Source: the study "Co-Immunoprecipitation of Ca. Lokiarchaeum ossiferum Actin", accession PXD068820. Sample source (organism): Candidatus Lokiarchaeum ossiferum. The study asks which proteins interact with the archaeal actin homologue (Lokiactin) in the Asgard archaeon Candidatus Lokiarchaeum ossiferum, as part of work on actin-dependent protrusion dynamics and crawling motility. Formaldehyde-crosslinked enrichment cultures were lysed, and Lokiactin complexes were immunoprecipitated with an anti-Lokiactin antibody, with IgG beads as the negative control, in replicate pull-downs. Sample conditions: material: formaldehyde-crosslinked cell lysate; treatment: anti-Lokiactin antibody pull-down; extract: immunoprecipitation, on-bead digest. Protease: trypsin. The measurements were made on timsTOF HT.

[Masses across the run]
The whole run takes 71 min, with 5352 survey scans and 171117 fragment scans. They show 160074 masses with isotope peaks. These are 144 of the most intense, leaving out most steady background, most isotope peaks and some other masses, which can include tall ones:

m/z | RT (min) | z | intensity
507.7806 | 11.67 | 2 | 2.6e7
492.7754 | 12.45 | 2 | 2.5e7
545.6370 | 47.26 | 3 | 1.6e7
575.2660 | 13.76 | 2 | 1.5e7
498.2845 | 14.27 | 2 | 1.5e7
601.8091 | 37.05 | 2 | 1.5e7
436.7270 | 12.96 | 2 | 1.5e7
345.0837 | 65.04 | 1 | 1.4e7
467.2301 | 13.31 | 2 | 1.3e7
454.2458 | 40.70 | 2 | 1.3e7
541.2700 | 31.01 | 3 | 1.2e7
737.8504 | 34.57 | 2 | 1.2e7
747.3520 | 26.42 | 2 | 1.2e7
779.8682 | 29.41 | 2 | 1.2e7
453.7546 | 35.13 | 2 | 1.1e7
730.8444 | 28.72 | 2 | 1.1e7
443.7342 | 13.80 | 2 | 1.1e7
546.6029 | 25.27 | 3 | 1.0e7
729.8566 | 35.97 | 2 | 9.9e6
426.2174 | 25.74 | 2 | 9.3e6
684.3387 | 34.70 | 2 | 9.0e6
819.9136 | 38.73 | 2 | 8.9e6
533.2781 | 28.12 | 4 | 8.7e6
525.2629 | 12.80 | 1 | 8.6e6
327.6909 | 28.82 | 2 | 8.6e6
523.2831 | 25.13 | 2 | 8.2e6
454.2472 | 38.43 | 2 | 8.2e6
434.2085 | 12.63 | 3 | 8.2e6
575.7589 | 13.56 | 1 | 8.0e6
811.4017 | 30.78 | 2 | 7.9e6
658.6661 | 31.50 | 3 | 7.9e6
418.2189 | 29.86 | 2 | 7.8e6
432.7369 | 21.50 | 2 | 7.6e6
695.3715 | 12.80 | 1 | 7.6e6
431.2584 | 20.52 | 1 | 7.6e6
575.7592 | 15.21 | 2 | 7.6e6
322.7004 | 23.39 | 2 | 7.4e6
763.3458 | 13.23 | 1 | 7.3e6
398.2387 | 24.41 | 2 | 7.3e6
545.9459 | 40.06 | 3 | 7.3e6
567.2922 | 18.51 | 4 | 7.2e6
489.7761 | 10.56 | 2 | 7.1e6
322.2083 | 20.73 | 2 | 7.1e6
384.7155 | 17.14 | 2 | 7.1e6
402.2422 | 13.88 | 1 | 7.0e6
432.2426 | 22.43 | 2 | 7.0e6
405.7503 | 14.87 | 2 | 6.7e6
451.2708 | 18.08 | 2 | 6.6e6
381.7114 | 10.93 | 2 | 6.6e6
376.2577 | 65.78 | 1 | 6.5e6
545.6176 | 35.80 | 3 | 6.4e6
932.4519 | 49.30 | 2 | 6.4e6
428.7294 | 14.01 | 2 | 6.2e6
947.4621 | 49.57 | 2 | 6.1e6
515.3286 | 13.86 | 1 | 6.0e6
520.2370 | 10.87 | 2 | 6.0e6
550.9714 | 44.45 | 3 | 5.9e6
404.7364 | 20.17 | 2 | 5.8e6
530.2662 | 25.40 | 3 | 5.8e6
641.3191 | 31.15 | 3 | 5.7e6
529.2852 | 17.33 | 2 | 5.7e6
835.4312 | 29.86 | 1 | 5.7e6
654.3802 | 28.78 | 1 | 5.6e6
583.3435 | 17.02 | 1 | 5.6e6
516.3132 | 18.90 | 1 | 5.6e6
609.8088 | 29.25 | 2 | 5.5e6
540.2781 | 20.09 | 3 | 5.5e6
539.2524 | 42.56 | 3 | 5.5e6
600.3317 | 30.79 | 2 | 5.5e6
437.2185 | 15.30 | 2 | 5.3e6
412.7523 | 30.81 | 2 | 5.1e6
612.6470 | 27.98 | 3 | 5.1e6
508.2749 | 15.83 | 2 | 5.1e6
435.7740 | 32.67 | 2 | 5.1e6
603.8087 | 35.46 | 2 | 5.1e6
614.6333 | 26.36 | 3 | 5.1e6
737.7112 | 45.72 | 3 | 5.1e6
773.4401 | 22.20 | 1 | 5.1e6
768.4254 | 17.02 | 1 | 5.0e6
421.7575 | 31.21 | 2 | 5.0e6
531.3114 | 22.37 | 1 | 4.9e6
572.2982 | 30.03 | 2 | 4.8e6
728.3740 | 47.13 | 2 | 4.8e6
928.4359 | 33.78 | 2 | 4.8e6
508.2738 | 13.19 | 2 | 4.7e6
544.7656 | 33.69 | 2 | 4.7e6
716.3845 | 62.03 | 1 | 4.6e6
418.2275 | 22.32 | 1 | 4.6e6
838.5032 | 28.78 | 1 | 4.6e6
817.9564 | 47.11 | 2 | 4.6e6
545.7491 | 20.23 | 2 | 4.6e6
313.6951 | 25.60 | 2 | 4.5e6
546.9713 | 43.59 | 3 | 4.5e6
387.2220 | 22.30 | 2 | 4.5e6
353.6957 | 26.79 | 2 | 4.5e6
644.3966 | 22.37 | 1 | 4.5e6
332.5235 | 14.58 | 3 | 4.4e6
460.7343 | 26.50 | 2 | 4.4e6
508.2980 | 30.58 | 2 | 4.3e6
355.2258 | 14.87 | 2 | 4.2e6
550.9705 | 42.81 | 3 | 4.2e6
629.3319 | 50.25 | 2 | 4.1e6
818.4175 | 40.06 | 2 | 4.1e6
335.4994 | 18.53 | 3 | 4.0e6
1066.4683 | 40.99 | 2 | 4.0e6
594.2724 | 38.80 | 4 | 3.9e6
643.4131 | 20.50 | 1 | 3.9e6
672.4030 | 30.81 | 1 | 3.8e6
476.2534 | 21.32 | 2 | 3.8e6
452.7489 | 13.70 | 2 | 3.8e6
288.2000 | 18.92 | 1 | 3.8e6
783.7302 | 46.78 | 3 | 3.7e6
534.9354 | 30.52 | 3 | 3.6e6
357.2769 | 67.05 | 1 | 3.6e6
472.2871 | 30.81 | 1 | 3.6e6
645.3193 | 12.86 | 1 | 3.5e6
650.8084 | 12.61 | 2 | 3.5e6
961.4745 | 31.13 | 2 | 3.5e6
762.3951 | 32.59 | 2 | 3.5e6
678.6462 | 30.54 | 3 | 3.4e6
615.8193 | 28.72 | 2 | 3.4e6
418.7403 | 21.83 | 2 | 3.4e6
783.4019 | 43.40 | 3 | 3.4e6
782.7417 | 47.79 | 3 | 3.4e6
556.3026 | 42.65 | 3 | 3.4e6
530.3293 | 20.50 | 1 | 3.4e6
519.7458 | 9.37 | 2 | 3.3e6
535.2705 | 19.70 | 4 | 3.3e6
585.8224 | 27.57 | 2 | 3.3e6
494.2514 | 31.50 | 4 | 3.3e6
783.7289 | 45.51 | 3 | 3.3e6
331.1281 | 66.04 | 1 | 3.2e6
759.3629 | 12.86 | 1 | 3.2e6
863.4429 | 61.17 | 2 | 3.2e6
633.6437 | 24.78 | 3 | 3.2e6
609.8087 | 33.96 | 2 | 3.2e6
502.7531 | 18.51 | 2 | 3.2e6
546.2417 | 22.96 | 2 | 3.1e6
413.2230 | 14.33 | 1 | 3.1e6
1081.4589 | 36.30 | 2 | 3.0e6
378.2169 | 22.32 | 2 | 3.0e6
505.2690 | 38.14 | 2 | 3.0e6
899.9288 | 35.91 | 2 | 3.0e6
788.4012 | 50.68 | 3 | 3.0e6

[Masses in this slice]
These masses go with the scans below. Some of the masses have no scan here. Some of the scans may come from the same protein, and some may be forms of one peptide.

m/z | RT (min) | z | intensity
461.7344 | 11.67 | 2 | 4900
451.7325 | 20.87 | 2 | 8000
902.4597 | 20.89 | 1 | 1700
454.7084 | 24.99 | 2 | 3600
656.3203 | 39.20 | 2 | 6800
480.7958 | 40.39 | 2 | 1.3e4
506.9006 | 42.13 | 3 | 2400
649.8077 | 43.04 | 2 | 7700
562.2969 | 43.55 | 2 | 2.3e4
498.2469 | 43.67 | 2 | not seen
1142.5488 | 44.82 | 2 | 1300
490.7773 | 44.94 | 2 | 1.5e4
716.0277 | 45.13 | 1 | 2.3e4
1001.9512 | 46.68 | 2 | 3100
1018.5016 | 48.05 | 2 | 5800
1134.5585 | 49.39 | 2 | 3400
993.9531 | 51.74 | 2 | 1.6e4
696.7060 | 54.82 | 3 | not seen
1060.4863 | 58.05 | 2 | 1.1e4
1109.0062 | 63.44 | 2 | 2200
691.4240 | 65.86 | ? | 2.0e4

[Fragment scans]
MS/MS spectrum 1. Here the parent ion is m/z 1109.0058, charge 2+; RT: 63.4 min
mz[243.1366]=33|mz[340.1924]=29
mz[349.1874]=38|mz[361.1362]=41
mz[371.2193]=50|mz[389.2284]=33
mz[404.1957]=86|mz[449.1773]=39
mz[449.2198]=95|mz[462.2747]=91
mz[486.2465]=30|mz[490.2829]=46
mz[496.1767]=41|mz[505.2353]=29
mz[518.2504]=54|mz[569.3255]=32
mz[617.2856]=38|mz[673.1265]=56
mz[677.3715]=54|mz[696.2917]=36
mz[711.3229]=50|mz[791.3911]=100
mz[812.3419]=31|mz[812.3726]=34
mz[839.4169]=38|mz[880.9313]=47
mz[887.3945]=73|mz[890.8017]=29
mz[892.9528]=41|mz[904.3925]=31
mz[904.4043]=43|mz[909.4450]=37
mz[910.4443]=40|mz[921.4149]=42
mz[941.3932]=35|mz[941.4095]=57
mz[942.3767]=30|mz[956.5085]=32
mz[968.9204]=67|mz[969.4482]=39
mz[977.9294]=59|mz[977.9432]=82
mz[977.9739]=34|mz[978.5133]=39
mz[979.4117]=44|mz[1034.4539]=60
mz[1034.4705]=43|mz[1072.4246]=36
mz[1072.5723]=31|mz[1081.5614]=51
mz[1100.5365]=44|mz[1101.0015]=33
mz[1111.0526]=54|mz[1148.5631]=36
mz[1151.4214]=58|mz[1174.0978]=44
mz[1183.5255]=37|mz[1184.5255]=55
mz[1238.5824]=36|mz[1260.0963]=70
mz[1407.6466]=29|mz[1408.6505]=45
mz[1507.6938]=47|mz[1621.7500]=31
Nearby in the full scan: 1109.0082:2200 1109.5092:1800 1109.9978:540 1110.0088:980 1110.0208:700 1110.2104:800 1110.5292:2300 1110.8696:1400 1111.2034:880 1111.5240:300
Rank 1: YVWFDTEEINEDWTELK (confidence 0.99)
Protein: dolichyl-phosphooligosaccharide-protein glycotransferase (NEF87_003538, A0ABY6HV96)
Ions assigned: 449.2198 [b3], 490.2829 [y4], 711.3229 [b5], 791.3911 [y6], 812.3726 [b6], 941.4095 [b7], 968.9204 [y15-H2O²⁺], 977.9432 [y15²⁺], 1034.4705 [y8], 1183.5255 [b9], 1621.7500 [y13]

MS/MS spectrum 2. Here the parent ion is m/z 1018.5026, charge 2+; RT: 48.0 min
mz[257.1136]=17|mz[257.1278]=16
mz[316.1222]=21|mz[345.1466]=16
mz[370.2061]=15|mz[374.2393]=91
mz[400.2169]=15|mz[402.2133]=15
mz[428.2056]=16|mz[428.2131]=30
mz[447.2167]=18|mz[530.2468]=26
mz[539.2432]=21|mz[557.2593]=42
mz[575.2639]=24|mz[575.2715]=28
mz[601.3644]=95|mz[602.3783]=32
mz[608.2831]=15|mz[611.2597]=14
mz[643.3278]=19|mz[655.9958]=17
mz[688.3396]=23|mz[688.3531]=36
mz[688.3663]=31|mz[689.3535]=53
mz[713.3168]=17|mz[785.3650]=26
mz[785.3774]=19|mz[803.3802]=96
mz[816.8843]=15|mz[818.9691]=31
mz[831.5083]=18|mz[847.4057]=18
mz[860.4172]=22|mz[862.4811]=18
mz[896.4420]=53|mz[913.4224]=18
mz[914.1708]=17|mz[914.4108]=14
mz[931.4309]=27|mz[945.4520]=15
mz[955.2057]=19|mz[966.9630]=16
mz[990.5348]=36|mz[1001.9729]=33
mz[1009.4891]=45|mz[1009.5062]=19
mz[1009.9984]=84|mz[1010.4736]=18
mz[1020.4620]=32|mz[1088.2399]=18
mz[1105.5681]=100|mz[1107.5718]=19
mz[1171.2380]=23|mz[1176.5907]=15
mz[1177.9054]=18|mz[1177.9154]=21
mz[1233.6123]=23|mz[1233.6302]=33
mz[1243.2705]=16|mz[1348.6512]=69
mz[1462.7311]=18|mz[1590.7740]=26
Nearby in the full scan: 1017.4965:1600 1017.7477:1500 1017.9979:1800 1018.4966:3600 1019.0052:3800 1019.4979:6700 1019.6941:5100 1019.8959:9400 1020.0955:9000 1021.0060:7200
Rank 1: SASSIELDGADQNFNINIK (confidence 0.99)
Protein: dolichyl-phosphooligosaccharide-protein glycotransferase (NEF87_003538, A0ABY6HV96)
Ions assigned: 374.2393 [y3], 428.2131 [b5-H2O], 557.2593 [b6-H2O], 575.2639 [b6], 601.3644 [y5], 688.3531 [b7], 785.3650 [b8-H2O], 803.3802 [b8], 862.4811 [y7], 913.4224 [b10-H2O], 931.4309 [b10], 990.5348 [y8], 1009.4891 [precursor-H2O²⁺], 1009.9984 [precursor-NH3²⁺], 1105.5681 [y9], 1176.5907 [y10], 1233.6302 [y11], 1348.6512 [y12], 1590.7740 [y14]

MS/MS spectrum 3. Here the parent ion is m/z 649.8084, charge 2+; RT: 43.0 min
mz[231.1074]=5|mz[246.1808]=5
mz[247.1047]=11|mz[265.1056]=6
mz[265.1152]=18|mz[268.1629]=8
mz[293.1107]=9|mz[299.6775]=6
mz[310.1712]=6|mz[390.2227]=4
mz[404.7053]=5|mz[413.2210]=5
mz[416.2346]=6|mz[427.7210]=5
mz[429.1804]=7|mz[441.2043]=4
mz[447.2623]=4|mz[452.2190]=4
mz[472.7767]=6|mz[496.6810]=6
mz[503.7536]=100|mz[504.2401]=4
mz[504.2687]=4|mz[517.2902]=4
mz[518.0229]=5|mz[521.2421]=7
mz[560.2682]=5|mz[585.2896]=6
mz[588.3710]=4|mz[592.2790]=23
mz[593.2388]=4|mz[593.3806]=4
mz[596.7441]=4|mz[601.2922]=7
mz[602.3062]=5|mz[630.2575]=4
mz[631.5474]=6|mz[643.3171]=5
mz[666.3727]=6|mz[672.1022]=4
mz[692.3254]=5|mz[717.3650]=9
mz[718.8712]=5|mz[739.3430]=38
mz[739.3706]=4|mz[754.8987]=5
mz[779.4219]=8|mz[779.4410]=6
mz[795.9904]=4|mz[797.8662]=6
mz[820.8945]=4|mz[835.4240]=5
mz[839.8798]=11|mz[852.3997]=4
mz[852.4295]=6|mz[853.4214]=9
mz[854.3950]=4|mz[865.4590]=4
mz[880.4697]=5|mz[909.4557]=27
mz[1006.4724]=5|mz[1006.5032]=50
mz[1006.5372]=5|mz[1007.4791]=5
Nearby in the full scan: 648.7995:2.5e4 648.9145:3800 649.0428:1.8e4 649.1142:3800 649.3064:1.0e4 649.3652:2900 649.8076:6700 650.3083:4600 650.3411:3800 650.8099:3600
Rank 1: EYPGIFADC(+57.02)VK (confidence 0.99)
Protein: ATP-binding protein (NEF87_004730, A0ABY6HY34)
Ions assigned: 246.1808 [y2], 265.1152 [a2], 293.1107 [b2], 429.1804 [b4-H2O], 503.7536 [y9²⁺], 521.2421 [y4], 560.2682 [b5], 585.2896 [y10²⁺], 592.2790 [y5], 739.3430 [y6], 852.4295 [y7], 909.4557 [y8], 1006.5032 [y9]

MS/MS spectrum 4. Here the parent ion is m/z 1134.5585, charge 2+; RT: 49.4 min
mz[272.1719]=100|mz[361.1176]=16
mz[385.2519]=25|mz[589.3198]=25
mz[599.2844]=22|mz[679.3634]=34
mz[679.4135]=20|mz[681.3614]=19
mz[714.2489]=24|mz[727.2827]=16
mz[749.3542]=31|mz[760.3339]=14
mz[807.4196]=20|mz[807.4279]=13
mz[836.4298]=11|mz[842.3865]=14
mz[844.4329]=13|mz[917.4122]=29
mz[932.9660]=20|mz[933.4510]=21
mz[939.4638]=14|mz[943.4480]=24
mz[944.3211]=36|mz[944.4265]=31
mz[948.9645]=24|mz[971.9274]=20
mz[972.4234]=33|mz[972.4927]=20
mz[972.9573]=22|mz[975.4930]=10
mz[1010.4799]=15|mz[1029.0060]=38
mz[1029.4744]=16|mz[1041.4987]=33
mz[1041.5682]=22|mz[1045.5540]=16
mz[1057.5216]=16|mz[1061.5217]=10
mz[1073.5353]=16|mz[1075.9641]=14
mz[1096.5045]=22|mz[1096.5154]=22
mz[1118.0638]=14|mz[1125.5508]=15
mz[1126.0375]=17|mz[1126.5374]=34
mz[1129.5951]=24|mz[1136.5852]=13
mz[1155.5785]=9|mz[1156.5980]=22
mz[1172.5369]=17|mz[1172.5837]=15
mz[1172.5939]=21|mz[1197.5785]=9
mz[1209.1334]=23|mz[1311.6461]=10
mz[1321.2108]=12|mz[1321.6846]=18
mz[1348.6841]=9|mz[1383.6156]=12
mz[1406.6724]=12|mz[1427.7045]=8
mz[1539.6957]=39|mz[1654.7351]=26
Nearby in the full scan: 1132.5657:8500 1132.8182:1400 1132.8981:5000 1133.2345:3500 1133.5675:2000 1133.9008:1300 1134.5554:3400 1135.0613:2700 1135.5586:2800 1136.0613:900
Rank 1: IVITGMNDQTVSSDGAYMIPR (confidence 0.99)
Protein: dolichyl-phosphooligosaccharide-protein glycotransferase (NEF87_003538, A0ABY6HV96)
Ions assigned: 272.1719 [y2], 361.1176 [int. MND], 385.2519 [y3], 679.3634 [y5], 807.4196 [y7], 844.4329 [b8], 971.9274 [y18²⁺], 972.4234 [y18²⁺ M+1], 972.4927 [b9], 1073.5353 [b10], 1096.5045 [y10], 1125.5508 [precursor-H2O²⁺], 1126.0375 [precursor-NH3²⁺], 1126.5374 [precursor-NH3²⁺ M+1], 1155.5785 [b11-NH3], 1172.5939 [b11], 1406.6724 [y13-H2O], 1539.6957 [y14]

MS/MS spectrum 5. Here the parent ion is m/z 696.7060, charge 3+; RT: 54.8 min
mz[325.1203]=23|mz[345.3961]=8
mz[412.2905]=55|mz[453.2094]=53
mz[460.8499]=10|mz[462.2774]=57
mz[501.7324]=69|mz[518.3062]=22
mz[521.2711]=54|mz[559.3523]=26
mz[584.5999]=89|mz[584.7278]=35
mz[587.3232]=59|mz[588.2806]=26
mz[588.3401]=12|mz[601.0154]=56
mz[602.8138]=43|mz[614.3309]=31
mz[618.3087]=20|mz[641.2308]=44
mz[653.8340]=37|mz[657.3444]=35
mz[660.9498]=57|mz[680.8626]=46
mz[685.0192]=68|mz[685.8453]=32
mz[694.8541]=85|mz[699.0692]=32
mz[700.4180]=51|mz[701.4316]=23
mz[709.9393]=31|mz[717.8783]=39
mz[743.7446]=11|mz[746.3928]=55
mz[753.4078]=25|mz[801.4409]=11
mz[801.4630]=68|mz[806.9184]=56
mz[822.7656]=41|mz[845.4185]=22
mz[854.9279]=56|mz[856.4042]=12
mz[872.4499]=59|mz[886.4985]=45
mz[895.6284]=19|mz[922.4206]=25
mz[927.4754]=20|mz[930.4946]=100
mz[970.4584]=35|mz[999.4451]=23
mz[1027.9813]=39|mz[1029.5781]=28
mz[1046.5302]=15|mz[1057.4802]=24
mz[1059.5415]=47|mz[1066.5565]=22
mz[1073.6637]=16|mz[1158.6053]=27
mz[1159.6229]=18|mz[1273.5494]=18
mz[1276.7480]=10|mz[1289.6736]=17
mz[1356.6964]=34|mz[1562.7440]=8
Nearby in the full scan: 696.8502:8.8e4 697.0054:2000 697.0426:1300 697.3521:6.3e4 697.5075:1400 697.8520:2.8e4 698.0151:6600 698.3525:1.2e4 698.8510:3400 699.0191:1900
Rank 1: KLGIFGGQDLEETIQNGIR (confidence 0.90)
Protein: ATP-binding protein (NEF87_004730, A0ABY6HY34)
Ions assigned: 412.2905 [b4], 521.2711 [y9-H2O²⁺], 559.3523 [b5], 587.3232 [y5], 685.8453 [b13-H2O²⁺], 694.8541 [b13²⁺], 700.4180 [y6], 801.4630 [b8], 806.9184 [b15-NH3²⁺], 872.4499 [b16²⁺], 930.4946 [y8], 1029.5781 [b10], 1059.5415 [y9], 1158.6053 [b11]

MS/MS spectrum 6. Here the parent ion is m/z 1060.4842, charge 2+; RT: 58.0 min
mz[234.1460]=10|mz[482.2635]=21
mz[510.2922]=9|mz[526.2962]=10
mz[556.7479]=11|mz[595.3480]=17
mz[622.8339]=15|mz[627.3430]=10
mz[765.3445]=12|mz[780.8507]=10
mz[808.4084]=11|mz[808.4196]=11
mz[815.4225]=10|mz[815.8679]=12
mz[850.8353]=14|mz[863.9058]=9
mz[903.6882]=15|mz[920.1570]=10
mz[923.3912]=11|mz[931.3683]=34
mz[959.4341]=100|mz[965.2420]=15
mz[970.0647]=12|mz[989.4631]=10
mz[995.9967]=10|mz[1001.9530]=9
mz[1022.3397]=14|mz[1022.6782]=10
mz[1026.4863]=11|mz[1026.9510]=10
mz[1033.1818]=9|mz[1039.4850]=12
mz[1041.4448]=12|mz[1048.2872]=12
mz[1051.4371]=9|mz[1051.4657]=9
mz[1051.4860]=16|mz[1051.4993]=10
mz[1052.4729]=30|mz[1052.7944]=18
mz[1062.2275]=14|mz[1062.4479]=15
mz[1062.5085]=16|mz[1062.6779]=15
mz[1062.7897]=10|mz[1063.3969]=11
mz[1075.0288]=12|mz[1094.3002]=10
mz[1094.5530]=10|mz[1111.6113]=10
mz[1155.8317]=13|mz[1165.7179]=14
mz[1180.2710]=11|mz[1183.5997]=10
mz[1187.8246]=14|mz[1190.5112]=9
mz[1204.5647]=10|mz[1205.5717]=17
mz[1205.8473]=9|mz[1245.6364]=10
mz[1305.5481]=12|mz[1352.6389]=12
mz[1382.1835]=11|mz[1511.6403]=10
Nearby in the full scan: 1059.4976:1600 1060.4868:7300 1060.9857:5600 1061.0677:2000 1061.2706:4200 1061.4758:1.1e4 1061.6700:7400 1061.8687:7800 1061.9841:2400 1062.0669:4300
Rank 1: no peptide assigned

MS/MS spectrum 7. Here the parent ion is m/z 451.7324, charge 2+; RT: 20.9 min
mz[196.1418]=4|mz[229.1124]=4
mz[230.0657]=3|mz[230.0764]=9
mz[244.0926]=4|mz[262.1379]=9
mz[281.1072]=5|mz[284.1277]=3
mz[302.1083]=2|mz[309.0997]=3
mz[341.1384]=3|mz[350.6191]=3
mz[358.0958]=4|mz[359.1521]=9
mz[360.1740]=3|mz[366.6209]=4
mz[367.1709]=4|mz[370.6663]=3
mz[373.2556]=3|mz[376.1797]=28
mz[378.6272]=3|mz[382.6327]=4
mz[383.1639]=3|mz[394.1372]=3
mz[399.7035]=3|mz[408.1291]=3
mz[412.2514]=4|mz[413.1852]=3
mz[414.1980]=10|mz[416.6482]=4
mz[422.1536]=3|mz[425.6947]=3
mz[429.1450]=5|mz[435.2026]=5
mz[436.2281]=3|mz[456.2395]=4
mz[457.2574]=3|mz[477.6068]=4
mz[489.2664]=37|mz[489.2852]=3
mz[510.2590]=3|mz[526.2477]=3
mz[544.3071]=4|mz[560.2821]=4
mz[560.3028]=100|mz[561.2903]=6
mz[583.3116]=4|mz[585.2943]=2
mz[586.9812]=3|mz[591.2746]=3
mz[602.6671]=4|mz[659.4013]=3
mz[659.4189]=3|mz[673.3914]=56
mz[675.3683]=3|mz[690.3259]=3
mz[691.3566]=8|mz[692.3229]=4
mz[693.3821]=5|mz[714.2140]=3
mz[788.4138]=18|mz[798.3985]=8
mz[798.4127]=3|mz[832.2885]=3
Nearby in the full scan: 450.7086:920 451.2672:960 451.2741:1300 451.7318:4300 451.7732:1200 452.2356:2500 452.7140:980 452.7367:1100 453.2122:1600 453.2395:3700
Rank 1: NDIAINDK (confidence 0.99)
Protein: dolichyl-phosphooligosaccharide-protein glycotransferase (NEF87_003538, A0ABY6HV96)
Ions assigned: 230.0764 [b2], 262.1379 [y2], 359.1521 [y3-NH3], 376.1797 [y3], 412.2514 [int. IAIN], 414.1980 [b4], 489.2664 [y4], 510.2590 [b5-NH3], 560.3028 [y5], 673.3914 [y6], 788.4138 [y7]

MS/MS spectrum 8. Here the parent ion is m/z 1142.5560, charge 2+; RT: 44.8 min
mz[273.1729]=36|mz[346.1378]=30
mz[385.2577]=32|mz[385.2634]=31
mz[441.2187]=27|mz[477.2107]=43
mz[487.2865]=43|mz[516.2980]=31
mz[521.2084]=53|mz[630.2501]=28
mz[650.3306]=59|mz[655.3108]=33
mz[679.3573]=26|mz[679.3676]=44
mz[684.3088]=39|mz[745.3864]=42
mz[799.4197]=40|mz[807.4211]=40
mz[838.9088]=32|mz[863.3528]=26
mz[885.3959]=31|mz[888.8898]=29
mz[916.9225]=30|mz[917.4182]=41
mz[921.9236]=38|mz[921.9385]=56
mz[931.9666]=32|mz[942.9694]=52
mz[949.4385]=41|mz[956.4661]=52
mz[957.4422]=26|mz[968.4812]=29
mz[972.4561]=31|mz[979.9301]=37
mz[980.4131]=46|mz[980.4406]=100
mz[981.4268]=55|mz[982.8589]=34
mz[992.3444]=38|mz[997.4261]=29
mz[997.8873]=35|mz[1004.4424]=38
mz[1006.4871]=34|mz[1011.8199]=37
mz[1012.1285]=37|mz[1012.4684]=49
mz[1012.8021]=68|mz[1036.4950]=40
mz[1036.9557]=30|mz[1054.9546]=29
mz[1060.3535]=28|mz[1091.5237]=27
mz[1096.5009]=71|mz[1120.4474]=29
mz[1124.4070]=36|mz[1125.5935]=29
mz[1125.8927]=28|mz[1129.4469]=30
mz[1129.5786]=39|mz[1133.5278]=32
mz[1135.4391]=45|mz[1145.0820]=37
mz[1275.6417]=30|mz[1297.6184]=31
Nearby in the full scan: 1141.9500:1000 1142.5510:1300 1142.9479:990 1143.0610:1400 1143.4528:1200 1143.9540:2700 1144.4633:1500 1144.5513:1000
Against scan 4, this peptide measures about 15.99 Da heavier. Shared peaks include that scan's y3, y5, y7 and y10. Shifted by that mass, divided by the ion's charge: scan 4's y18²⁺ to 979.9301.
Rank 1: IVITGM(+15.99)NDQTVSSDGAYMIPR (confidence 0.90)
Protein: dolichyl-phosphooligosaccharide-protein glycotransferase (NEF87_003538, A0ABY6HV96)
Ions assigned: 385.2577 [y3], 516.2980 [y4], 679.3573 [y5], 745.3864 [b7], 807.4211 [y7], 979.9301 [y18²⁺], 1036.4950 [y19²⁺], 1096.5009 [y10], 1133.5278 [precursor-H2O²⁺], 1275.6417 [b12]

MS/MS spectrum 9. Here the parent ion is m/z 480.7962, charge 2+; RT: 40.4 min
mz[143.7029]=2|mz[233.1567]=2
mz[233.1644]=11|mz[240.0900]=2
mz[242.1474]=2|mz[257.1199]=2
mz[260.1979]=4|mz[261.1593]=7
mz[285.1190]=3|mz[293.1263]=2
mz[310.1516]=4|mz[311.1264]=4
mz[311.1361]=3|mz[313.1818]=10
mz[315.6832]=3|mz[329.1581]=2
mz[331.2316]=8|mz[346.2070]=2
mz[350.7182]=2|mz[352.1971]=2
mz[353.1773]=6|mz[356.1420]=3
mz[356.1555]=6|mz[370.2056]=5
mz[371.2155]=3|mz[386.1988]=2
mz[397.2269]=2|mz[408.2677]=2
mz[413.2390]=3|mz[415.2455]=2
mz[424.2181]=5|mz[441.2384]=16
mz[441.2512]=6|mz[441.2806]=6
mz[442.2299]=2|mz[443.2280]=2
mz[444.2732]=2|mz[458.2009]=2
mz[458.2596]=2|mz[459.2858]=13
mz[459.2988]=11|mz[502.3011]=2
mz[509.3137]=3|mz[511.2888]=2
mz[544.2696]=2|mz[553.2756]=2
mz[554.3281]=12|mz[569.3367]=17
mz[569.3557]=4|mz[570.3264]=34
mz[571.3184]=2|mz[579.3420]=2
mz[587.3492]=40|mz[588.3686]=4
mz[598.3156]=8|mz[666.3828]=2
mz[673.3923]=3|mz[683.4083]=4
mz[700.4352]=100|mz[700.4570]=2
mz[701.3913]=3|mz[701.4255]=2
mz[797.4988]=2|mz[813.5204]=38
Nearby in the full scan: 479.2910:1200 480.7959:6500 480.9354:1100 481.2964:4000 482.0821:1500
Rank 1: FLIQQAIK (confidence 0.99)
Protein: ATP-binding protein (NEF87_004730, A0ABY6HY34)
Ions assigned: 233.1644 [a2], 242.1474 [int. IQ], 260.1979 [y2], 261.1593 [b2], 331.2316 [y3], 350.7182 [y6²⁺], 370.2056 [int. IQQ], 441.2806 [y4-H2O], 459.2988 [y4], 502.3011 [b4], 570.3264 [y5-NH3], 587.3492 [y5], 683.4083 [y6-NH3], 700.4352 [y6], 701.3913 [b6], 813.5204 [y7]

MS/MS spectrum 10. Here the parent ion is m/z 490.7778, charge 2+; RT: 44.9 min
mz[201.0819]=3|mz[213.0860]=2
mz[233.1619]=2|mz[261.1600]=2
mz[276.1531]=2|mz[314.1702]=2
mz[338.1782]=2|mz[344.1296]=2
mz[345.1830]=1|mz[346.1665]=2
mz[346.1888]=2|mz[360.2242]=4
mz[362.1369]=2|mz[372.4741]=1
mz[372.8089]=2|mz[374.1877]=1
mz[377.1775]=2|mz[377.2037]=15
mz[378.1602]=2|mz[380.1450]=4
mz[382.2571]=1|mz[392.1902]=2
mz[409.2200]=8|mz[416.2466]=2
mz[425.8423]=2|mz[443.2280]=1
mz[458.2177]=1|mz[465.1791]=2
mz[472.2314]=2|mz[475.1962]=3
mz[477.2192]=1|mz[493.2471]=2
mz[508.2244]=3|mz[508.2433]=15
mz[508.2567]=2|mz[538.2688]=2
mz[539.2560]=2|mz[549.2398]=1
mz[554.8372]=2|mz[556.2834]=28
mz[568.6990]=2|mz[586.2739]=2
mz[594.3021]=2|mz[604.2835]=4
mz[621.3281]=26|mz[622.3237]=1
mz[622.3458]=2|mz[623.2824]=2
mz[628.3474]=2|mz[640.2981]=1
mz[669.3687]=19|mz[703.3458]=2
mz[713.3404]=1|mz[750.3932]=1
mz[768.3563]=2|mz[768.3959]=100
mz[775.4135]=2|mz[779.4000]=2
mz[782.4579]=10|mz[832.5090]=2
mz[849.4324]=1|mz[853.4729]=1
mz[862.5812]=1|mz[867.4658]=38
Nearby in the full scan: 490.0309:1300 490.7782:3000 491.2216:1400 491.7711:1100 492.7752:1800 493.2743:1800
Rank 1: IVFLMTEK (confidence 0.99)
Protein: SCP2 domain-containing protein (NEF87_004757, A0ABY6I1M3)
Ions assigned: 261.1600 [int. FL], 276.1531 [y2], 344.1296 [int. MTE-H2O], 360.2242 [b3], 362.1369 [int. MTE], 377.2037 [y3], 493.2471 [int. FLMT], 508.2433 [y4], 621.3281 [y5], 750.3932 [y6-H2O], 768.3959 [y6], 867.4658 [y7]
Probably co-isolated: EALIFAYR (2+, m/z 491.77): 314.1702 [b3], 409.2200 [y3], 669.3687 [y5], 782.4579 [y6]

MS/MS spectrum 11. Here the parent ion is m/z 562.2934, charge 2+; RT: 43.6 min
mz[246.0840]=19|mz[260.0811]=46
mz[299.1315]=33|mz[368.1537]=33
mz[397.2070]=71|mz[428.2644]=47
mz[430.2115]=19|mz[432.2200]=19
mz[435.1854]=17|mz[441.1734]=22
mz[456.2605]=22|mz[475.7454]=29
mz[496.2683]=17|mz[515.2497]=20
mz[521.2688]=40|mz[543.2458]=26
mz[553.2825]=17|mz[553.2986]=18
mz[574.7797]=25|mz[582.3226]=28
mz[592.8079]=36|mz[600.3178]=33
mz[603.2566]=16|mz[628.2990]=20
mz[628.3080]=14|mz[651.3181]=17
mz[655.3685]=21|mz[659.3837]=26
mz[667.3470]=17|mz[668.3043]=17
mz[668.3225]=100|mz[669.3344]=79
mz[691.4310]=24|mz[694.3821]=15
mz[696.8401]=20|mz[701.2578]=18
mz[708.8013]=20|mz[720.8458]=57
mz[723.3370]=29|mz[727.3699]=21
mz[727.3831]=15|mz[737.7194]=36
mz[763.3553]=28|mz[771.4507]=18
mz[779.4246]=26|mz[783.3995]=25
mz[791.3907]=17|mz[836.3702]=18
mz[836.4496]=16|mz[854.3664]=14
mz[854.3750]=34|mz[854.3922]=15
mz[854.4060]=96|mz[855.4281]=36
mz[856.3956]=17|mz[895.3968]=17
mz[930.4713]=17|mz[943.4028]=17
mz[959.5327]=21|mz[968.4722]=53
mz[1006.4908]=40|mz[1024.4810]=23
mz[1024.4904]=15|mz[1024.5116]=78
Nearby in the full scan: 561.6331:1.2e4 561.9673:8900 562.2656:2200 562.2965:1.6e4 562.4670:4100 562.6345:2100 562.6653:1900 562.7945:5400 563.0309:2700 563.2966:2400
Rank 1: VGLWDGVYSK (confidence 0.99)
Protein: SCP2 domain-containing protein (NEF87_004757, A0ABY6I1M3)
Ions assigned: 397.2070 [y3], 428.2644 [a4], 435.1854 [int. DGVY], 456.2605 [b4], 553.2825 [precursor-H2O²⁺], 553.2986 [y5], 600.3178 [a6], 628.3080 [b6], 668.3225 [y6], 727.3831 [b7], 854.4060 [y7], 1006.4908 [y9-H2O], 1024.5116 [y9]

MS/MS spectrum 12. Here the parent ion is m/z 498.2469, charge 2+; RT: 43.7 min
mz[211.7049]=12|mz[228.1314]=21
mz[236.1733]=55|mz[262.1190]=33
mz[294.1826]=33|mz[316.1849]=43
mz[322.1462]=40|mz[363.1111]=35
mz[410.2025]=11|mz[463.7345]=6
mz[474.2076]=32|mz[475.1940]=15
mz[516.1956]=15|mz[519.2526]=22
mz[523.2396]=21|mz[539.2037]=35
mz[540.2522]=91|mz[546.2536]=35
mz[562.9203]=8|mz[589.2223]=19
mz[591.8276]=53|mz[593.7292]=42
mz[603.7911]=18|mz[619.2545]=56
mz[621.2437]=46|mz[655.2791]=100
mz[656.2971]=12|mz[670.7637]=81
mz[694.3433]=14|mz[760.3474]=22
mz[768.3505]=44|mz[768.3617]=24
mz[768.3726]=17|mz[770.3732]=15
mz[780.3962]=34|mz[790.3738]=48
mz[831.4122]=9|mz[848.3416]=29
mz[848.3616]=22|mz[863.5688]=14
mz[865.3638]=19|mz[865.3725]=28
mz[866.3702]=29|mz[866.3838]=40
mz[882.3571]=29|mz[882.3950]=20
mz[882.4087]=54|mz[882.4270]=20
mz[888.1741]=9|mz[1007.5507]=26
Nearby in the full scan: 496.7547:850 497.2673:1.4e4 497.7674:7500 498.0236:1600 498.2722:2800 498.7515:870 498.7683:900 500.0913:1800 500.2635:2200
Rank 1: INIDMDFK (confidence 0.99)
Protein: ATP-binding protein (NEF87_004730, A0ABY6HY34)
Ions assigned: 262.1190 [y4-NH3²⁺], 294.1826 [y2], 474.2076 [int. NIDM], 540.2522 [y4], 655.2791 [y5], 768.3617 [y6], 865.3725 [y7-NH3], 866.3702 [y7-NH3 M+1], 882.4087 [y7]

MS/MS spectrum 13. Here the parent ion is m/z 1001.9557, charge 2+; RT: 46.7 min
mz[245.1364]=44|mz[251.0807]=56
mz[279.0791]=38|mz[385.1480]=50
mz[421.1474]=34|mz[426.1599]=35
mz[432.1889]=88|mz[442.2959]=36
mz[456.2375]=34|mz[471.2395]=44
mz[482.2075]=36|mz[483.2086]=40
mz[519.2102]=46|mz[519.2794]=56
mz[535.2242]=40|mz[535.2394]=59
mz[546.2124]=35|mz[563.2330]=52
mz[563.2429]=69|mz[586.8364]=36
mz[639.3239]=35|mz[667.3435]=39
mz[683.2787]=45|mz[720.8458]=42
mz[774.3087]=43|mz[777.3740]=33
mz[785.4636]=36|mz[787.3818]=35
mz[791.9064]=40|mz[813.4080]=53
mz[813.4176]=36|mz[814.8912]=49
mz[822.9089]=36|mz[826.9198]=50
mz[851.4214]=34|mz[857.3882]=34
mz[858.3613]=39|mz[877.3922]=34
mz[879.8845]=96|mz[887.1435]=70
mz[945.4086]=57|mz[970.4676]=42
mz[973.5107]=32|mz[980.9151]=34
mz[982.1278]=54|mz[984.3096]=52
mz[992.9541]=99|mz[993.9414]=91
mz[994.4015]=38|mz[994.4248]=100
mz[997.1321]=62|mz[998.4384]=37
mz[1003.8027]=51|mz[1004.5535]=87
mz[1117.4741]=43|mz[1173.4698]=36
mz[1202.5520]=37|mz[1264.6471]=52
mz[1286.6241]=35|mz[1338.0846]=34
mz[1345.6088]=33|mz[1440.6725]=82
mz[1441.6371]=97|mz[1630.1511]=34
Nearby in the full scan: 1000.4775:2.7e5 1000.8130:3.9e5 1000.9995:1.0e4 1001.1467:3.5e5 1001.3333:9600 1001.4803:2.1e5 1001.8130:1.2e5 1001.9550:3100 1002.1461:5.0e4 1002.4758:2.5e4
Rank 1: IMM(+15.99)GNPNTDAEFFSGDLK (confidence 0.90)
Protein: SCP2 domain-containing protein (NEF87_004757, A0ABY6I1M3)
Ions assigned: 245.1364 [b2], 519.2794 [y5], 535.2394 [a5], 546.2124 [b5-NH3], 563.2330 [b5], 720.8458 [y13²⁺], 813.4176 [y7], 858.3613 [b8-NH3], 879.8845 [y16²⁺], 945.4086 [y17²⁺], 992.9541 [precursor-H2O²⁺], 1173.4698 [b11-NH3], 1440.6725 [y13]

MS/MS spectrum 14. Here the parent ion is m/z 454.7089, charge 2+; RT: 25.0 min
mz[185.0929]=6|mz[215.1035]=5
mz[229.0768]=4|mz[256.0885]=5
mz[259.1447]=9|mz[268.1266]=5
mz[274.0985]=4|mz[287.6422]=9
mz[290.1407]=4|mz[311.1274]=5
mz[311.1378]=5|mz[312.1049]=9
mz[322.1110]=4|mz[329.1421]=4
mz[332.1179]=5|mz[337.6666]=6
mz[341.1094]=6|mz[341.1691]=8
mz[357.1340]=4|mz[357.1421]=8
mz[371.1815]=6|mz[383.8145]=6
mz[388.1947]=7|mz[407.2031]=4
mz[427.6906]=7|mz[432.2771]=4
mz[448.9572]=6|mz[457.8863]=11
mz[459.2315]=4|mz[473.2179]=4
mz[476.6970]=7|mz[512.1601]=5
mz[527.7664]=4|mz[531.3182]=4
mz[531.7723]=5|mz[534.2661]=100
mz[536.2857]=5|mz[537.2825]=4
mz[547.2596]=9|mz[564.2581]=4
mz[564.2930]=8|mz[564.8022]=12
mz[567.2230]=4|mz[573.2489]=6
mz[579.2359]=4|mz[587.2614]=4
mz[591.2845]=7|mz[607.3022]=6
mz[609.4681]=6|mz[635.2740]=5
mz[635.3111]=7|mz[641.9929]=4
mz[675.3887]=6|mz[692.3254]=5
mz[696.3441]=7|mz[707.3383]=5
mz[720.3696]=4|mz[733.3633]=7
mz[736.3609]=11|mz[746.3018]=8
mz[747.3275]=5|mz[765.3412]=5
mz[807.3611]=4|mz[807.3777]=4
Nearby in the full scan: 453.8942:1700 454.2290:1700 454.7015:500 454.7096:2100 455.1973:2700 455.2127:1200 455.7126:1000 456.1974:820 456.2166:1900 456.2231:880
Rank 1: DGTTPFDR (confidence 0.98)
Protein: ATP-binding protein (NEF87_004730, A0ABY6HY34)
Ions assigned: 256.0885 [b3-H2O], 274.0985 [b3], 290.1407 [y2], 357.1421 [b4-H2O], 388.1947 [y7-H2O²⁺], 534.2661 [y4], 635.3111 [y5], 736.3609 [y6]

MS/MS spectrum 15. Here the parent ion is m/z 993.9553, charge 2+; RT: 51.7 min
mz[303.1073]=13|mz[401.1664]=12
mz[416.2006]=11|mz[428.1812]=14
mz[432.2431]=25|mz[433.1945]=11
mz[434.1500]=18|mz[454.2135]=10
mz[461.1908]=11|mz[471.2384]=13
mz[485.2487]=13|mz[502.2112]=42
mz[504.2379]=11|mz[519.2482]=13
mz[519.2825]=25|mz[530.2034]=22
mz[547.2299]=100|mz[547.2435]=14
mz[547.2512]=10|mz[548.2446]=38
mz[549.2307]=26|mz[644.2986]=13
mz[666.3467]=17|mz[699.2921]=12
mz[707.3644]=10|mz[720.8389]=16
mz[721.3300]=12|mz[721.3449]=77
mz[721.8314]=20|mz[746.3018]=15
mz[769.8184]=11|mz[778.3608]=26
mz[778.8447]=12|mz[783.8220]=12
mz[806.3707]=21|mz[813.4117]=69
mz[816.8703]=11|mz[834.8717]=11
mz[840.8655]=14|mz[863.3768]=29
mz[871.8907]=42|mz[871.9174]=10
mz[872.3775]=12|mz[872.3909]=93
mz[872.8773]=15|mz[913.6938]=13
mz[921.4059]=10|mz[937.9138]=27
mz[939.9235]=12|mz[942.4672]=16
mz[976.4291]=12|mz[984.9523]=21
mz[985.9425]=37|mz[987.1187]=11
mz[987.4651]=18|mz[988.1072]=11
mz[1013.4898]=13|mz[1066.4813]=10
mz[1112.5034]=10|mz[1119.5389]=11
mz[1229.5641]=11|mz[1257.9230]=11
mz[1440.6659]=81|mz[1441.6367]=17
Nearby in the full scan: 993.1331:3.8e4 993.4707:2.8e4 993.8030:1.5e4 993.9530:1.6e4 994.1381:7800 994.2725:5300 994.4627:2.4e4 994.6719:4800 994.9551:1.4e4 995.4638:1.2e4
Compared with scan 13, the neutral mass is about 16.00 Da lighter. Recurring here: scan 13's y5, y7, y13 and y13²⁺. Moved by the same mass, divided by the ion's charge: scan 13's b5 to 547.2435, y16²⁺ to 871.8907.
Rank 1: IMMGNPNTDAEFFSGDLK (confidence 0.99)
Protein: SCP2 domain-containing protein (NEF87_004757, A0ABY6I1M3)
Ions assigned: 428.1812 [int. PNTD], 432.2431 [y4], 433.1945 [b4], 519.2825 [y5], 530.2034 [b5-NH3], 547.2435 [b5], 644.2986 [b6], 666.3467 [y6], 720.8389 [y13²⁺], 806.3707 [y15²⁺], 813.4117 [y7], 863.3768 [y16-NH3²⁺], 871.8907 [y16²⁺], 942.4672 [y8], 984.9523 [precursor-H2O²⁺], 1013.4898 [y9], 1229.5641 [y11], 1440.6659 [y13]

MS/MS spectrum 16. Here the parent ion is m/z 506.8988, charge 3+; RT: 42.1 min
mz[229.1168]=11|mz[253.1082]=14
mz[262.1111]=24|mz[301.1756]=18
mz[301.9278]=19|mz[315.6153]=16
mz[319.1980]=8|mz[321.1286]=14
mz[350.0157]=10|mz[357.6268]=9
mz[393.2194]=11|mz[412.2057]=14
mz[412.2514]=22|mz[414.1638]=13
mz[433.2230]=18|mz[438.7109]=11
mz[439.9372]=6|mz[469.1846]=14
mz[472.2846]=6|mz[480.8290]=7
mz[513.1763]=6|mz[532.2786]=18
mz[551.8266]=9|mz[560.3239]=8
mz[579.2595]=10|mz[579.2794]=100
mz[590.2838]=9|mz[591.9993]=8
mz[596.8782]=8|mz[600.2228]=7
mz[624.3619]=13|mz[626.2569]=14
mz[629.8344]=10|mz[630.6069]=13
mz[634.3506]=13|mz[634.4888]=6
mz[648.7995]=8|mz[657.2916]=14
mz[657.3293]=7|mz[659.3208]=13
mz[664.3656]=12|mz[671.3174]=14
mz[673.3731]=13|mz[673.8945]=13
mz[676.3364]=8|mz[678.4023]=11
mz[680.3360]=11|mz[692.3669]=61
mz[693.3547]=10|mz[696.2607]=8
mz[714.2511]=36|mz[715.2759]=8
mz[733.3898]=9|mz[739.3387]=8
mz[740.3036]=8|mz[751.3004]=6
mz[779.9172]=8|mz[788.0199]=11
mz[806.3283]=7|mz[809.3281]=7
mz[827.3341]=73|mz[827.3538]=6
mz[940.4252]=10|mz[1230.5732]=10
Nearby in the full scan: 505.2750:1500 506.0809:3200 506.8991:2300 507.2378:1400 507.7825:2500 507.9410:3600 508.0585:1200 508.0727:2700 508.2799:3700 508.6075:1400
Rank 1: SNHEMDLLMEATK (confidence 0.90)
Protein: Xaa-Pro dipeptidase (NEF87_004723, A0ABY6HYH3)
Ions assigned: 319.1980 [y3], 321.1286 [b3-H2O], 357.6268 [b6²⁺], 414.1638 [b7²⁺], 513.1763 [int. HEMD], 579.2794 [y5], 659.3208 [y11²⁺], 692.3669 [y6], 714.2511 [b6], 809.3281 [b7-H2O], 827.3341 [b7], 940.4252 [b8]

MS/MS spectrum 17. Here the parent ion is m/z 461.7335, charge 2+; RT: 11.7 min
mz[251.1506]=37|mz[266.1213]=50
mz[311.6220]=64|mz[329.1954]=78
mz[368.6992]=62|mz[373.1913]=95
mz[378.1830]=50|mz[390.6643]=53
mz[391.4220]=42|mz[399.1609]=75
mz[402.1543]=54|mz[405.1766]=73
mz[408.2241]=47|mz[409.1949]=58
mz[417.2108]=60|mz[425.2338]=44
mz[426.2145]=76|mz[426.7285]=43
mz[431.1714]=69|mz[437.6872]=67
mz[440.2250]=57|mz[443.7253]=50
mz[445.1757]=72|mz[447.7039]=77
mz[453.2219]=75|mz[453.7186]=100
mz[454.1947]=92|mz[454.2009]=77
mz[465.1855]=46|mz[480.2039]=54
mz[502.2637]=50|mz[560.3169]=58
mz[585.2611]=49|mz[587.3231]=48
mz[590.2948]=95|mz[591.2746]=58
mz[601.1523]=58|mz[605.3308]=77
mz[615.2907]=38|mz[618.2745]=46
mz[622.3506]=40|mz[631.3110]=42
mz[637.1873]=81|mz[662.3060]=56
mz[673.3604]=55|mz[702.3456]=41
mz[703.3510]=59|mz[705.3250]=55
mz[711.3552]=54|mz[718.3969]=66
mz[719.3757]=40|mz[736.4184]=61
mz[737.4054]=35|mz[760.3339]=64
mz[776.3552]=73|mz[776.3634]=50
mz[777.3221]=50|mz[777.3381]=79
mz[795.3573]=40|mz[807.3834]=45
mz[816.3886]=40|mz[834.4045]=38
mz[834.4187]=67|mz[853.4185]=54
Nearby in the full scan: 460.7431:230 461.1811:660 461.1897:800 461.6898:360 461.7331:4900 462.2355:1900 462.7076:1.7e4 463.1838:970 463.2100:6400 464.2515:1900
Rank 1: no reliable match

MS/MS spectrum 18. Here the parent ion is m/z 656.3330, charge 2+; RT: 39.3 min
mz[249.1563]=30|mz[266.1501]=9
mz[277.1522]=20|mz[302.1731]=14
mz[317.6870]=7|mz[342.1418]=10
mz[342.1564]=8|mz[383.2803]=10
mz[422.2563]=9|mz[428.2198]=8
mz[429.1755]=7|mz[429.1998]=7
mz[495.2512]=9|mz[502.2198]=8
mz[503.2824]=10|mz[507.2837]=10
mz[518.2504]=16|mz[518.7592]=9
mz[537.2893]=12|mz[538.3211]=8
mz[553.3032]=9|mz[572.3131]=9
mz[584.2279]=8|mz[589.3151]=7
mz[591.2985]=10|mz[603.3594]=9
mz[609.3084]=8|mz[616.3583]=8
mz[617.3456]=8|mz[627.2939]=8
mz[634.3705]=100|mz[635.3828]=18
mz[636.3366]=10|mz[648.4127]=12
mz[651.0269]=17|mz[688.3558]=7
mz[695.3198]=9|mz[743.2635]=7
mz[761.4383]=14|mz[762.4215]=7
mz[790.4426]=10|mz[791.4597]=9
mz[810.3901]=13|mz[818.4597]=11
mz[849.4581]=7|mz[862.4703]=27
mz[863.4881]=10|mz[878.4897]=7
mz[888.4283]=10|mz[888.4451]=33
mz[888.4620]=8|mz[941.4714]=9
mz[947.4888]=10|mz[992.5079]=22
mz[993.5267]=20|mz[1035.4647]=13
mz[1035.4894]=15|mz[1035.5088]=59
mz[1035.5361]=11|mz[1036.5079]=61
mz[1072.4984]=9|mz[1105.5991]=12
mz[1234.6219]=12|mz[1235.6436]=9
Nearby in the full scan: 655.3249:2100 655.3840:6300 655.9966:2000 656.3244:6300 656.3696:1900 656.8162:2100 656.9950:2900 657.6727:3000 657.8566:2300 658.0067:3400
Rank 1: YIFAENANELK (confidence 0.99)
Protein: VWFA domain-containing protein (NEF87_004999, A0ABY6HYV6)
Ions assigned: 249.1563 [a2], 277.1522 [b2], 495.2512 [b4], 503.2824 [y4], 518.2504 [y9²⁺], 688.3558 [y6], 888.4451 [y8], 1035.5088 [y9], 1036.5079 [y9 M+1]

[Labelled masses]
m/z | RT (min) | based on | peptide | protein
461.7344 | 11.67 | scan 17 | unknown | -
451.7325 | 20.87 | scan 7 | NDIAINDK | dolichyl-phosphooligosaccharide-protein glycotransferase (A0ABY6HV96)
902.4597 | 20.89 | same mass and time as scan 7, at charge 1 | NDIAINDK | dolichyl-phosphooligosaccharide-protein glycotransferase (A0ABY6HV96)
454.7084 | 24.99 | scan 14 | DGTTPFDR | ATP-binding protein (A0ABY6HY34)
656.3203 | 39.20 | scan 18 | YIFAENANELK | VWFA domain-containing protein (A0ABY6HYV6)
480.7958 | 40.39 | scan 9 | FLIQQAIK | ATP-binding protein (A0ABY6HY34)
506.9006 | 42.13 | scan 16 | SNHEMDLLMEATK | Xaa-Pro dipeptidase (A0ABY6HYH3)
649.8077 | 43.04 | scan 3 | EYPGIFADC(+57.02)VK | ATP-binding protein (A0ABY6HY34)
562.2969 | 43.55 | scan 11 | VGLWDGVYSK | SCP2 domain-containing protein (A0ABY6I1M3)
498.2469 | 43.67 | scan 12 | INIDMDFK | ATP-binding protein (A0ABY6HY34)
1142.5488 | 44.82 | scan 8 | IVITGM(+15.99)NDQTVSSDGAYMIPR | dolichyl-phosphooligosaccharide-protein glycotransferase (A0ABY6HV96)
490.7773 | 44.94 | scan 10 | IVFLMTEK | SCP2 domain-containing protein (A0ABY6I1M3)
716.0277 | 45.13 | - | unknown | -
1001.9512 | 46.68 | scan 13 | IMM(+15.99)GNPNTDAEFFSGDLK | SCP2 domain-containing protein (A0ABY6I1M3)
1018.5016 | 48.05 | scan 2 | SASSIELDGADQNFNINIK | dolichyl-phosphooligosaccharide-protein glycotransferase (A0ABY6HV96)
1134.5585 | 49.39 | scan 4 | IVITGMNDQTVSSDGAYMIPR | dolichyl-phosphooligosaccharide-protein glycotransferase (A0ABY6HV96)
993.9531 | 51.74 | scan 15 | IMMGNPNTDAEFFSGDLK | SCP2 domain-containing protein (A0ABY6I1M3)
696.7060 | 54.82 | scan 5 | KLGIFGGQDLEETIQNGIR | ATP-binding protein (A0ABY6HY34)
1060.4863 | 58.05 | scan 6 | unknown | -
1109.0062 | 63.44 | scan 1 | YVWFDTEEINEDWTELK | dolichyl-phosphooligosaccharide-protein glycotransferase (A0ABY6HV96)
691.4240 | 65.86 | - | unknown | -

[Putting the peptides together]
- Scans 1, 2, 4, 7 and 8: 4 peptides of dolichyl-phosphooligosaccharide-protein glycotransferase (NEF87_003538, A0ABY6HV96). These scans cover residues 794-810, 852-870, 909-916 and 1055-1075 of its 1313 residues.
- Scans 3, 5, 9, 12 and 14: 5 peptides of ATP-binding protein (NEF87_004730, A0ABY6HY34). These scans cover residues 20-27, 158-187, 464-471 and 565-572 of its 626 residues.
- Scans 10, 11, 13 and 15: 3 peptides of SCP2 domain-containing protein (NEF87_004757, A0ABY6I1M3). These scans cover residues 87-94, 98-107 and 132-149 of its 176 residues.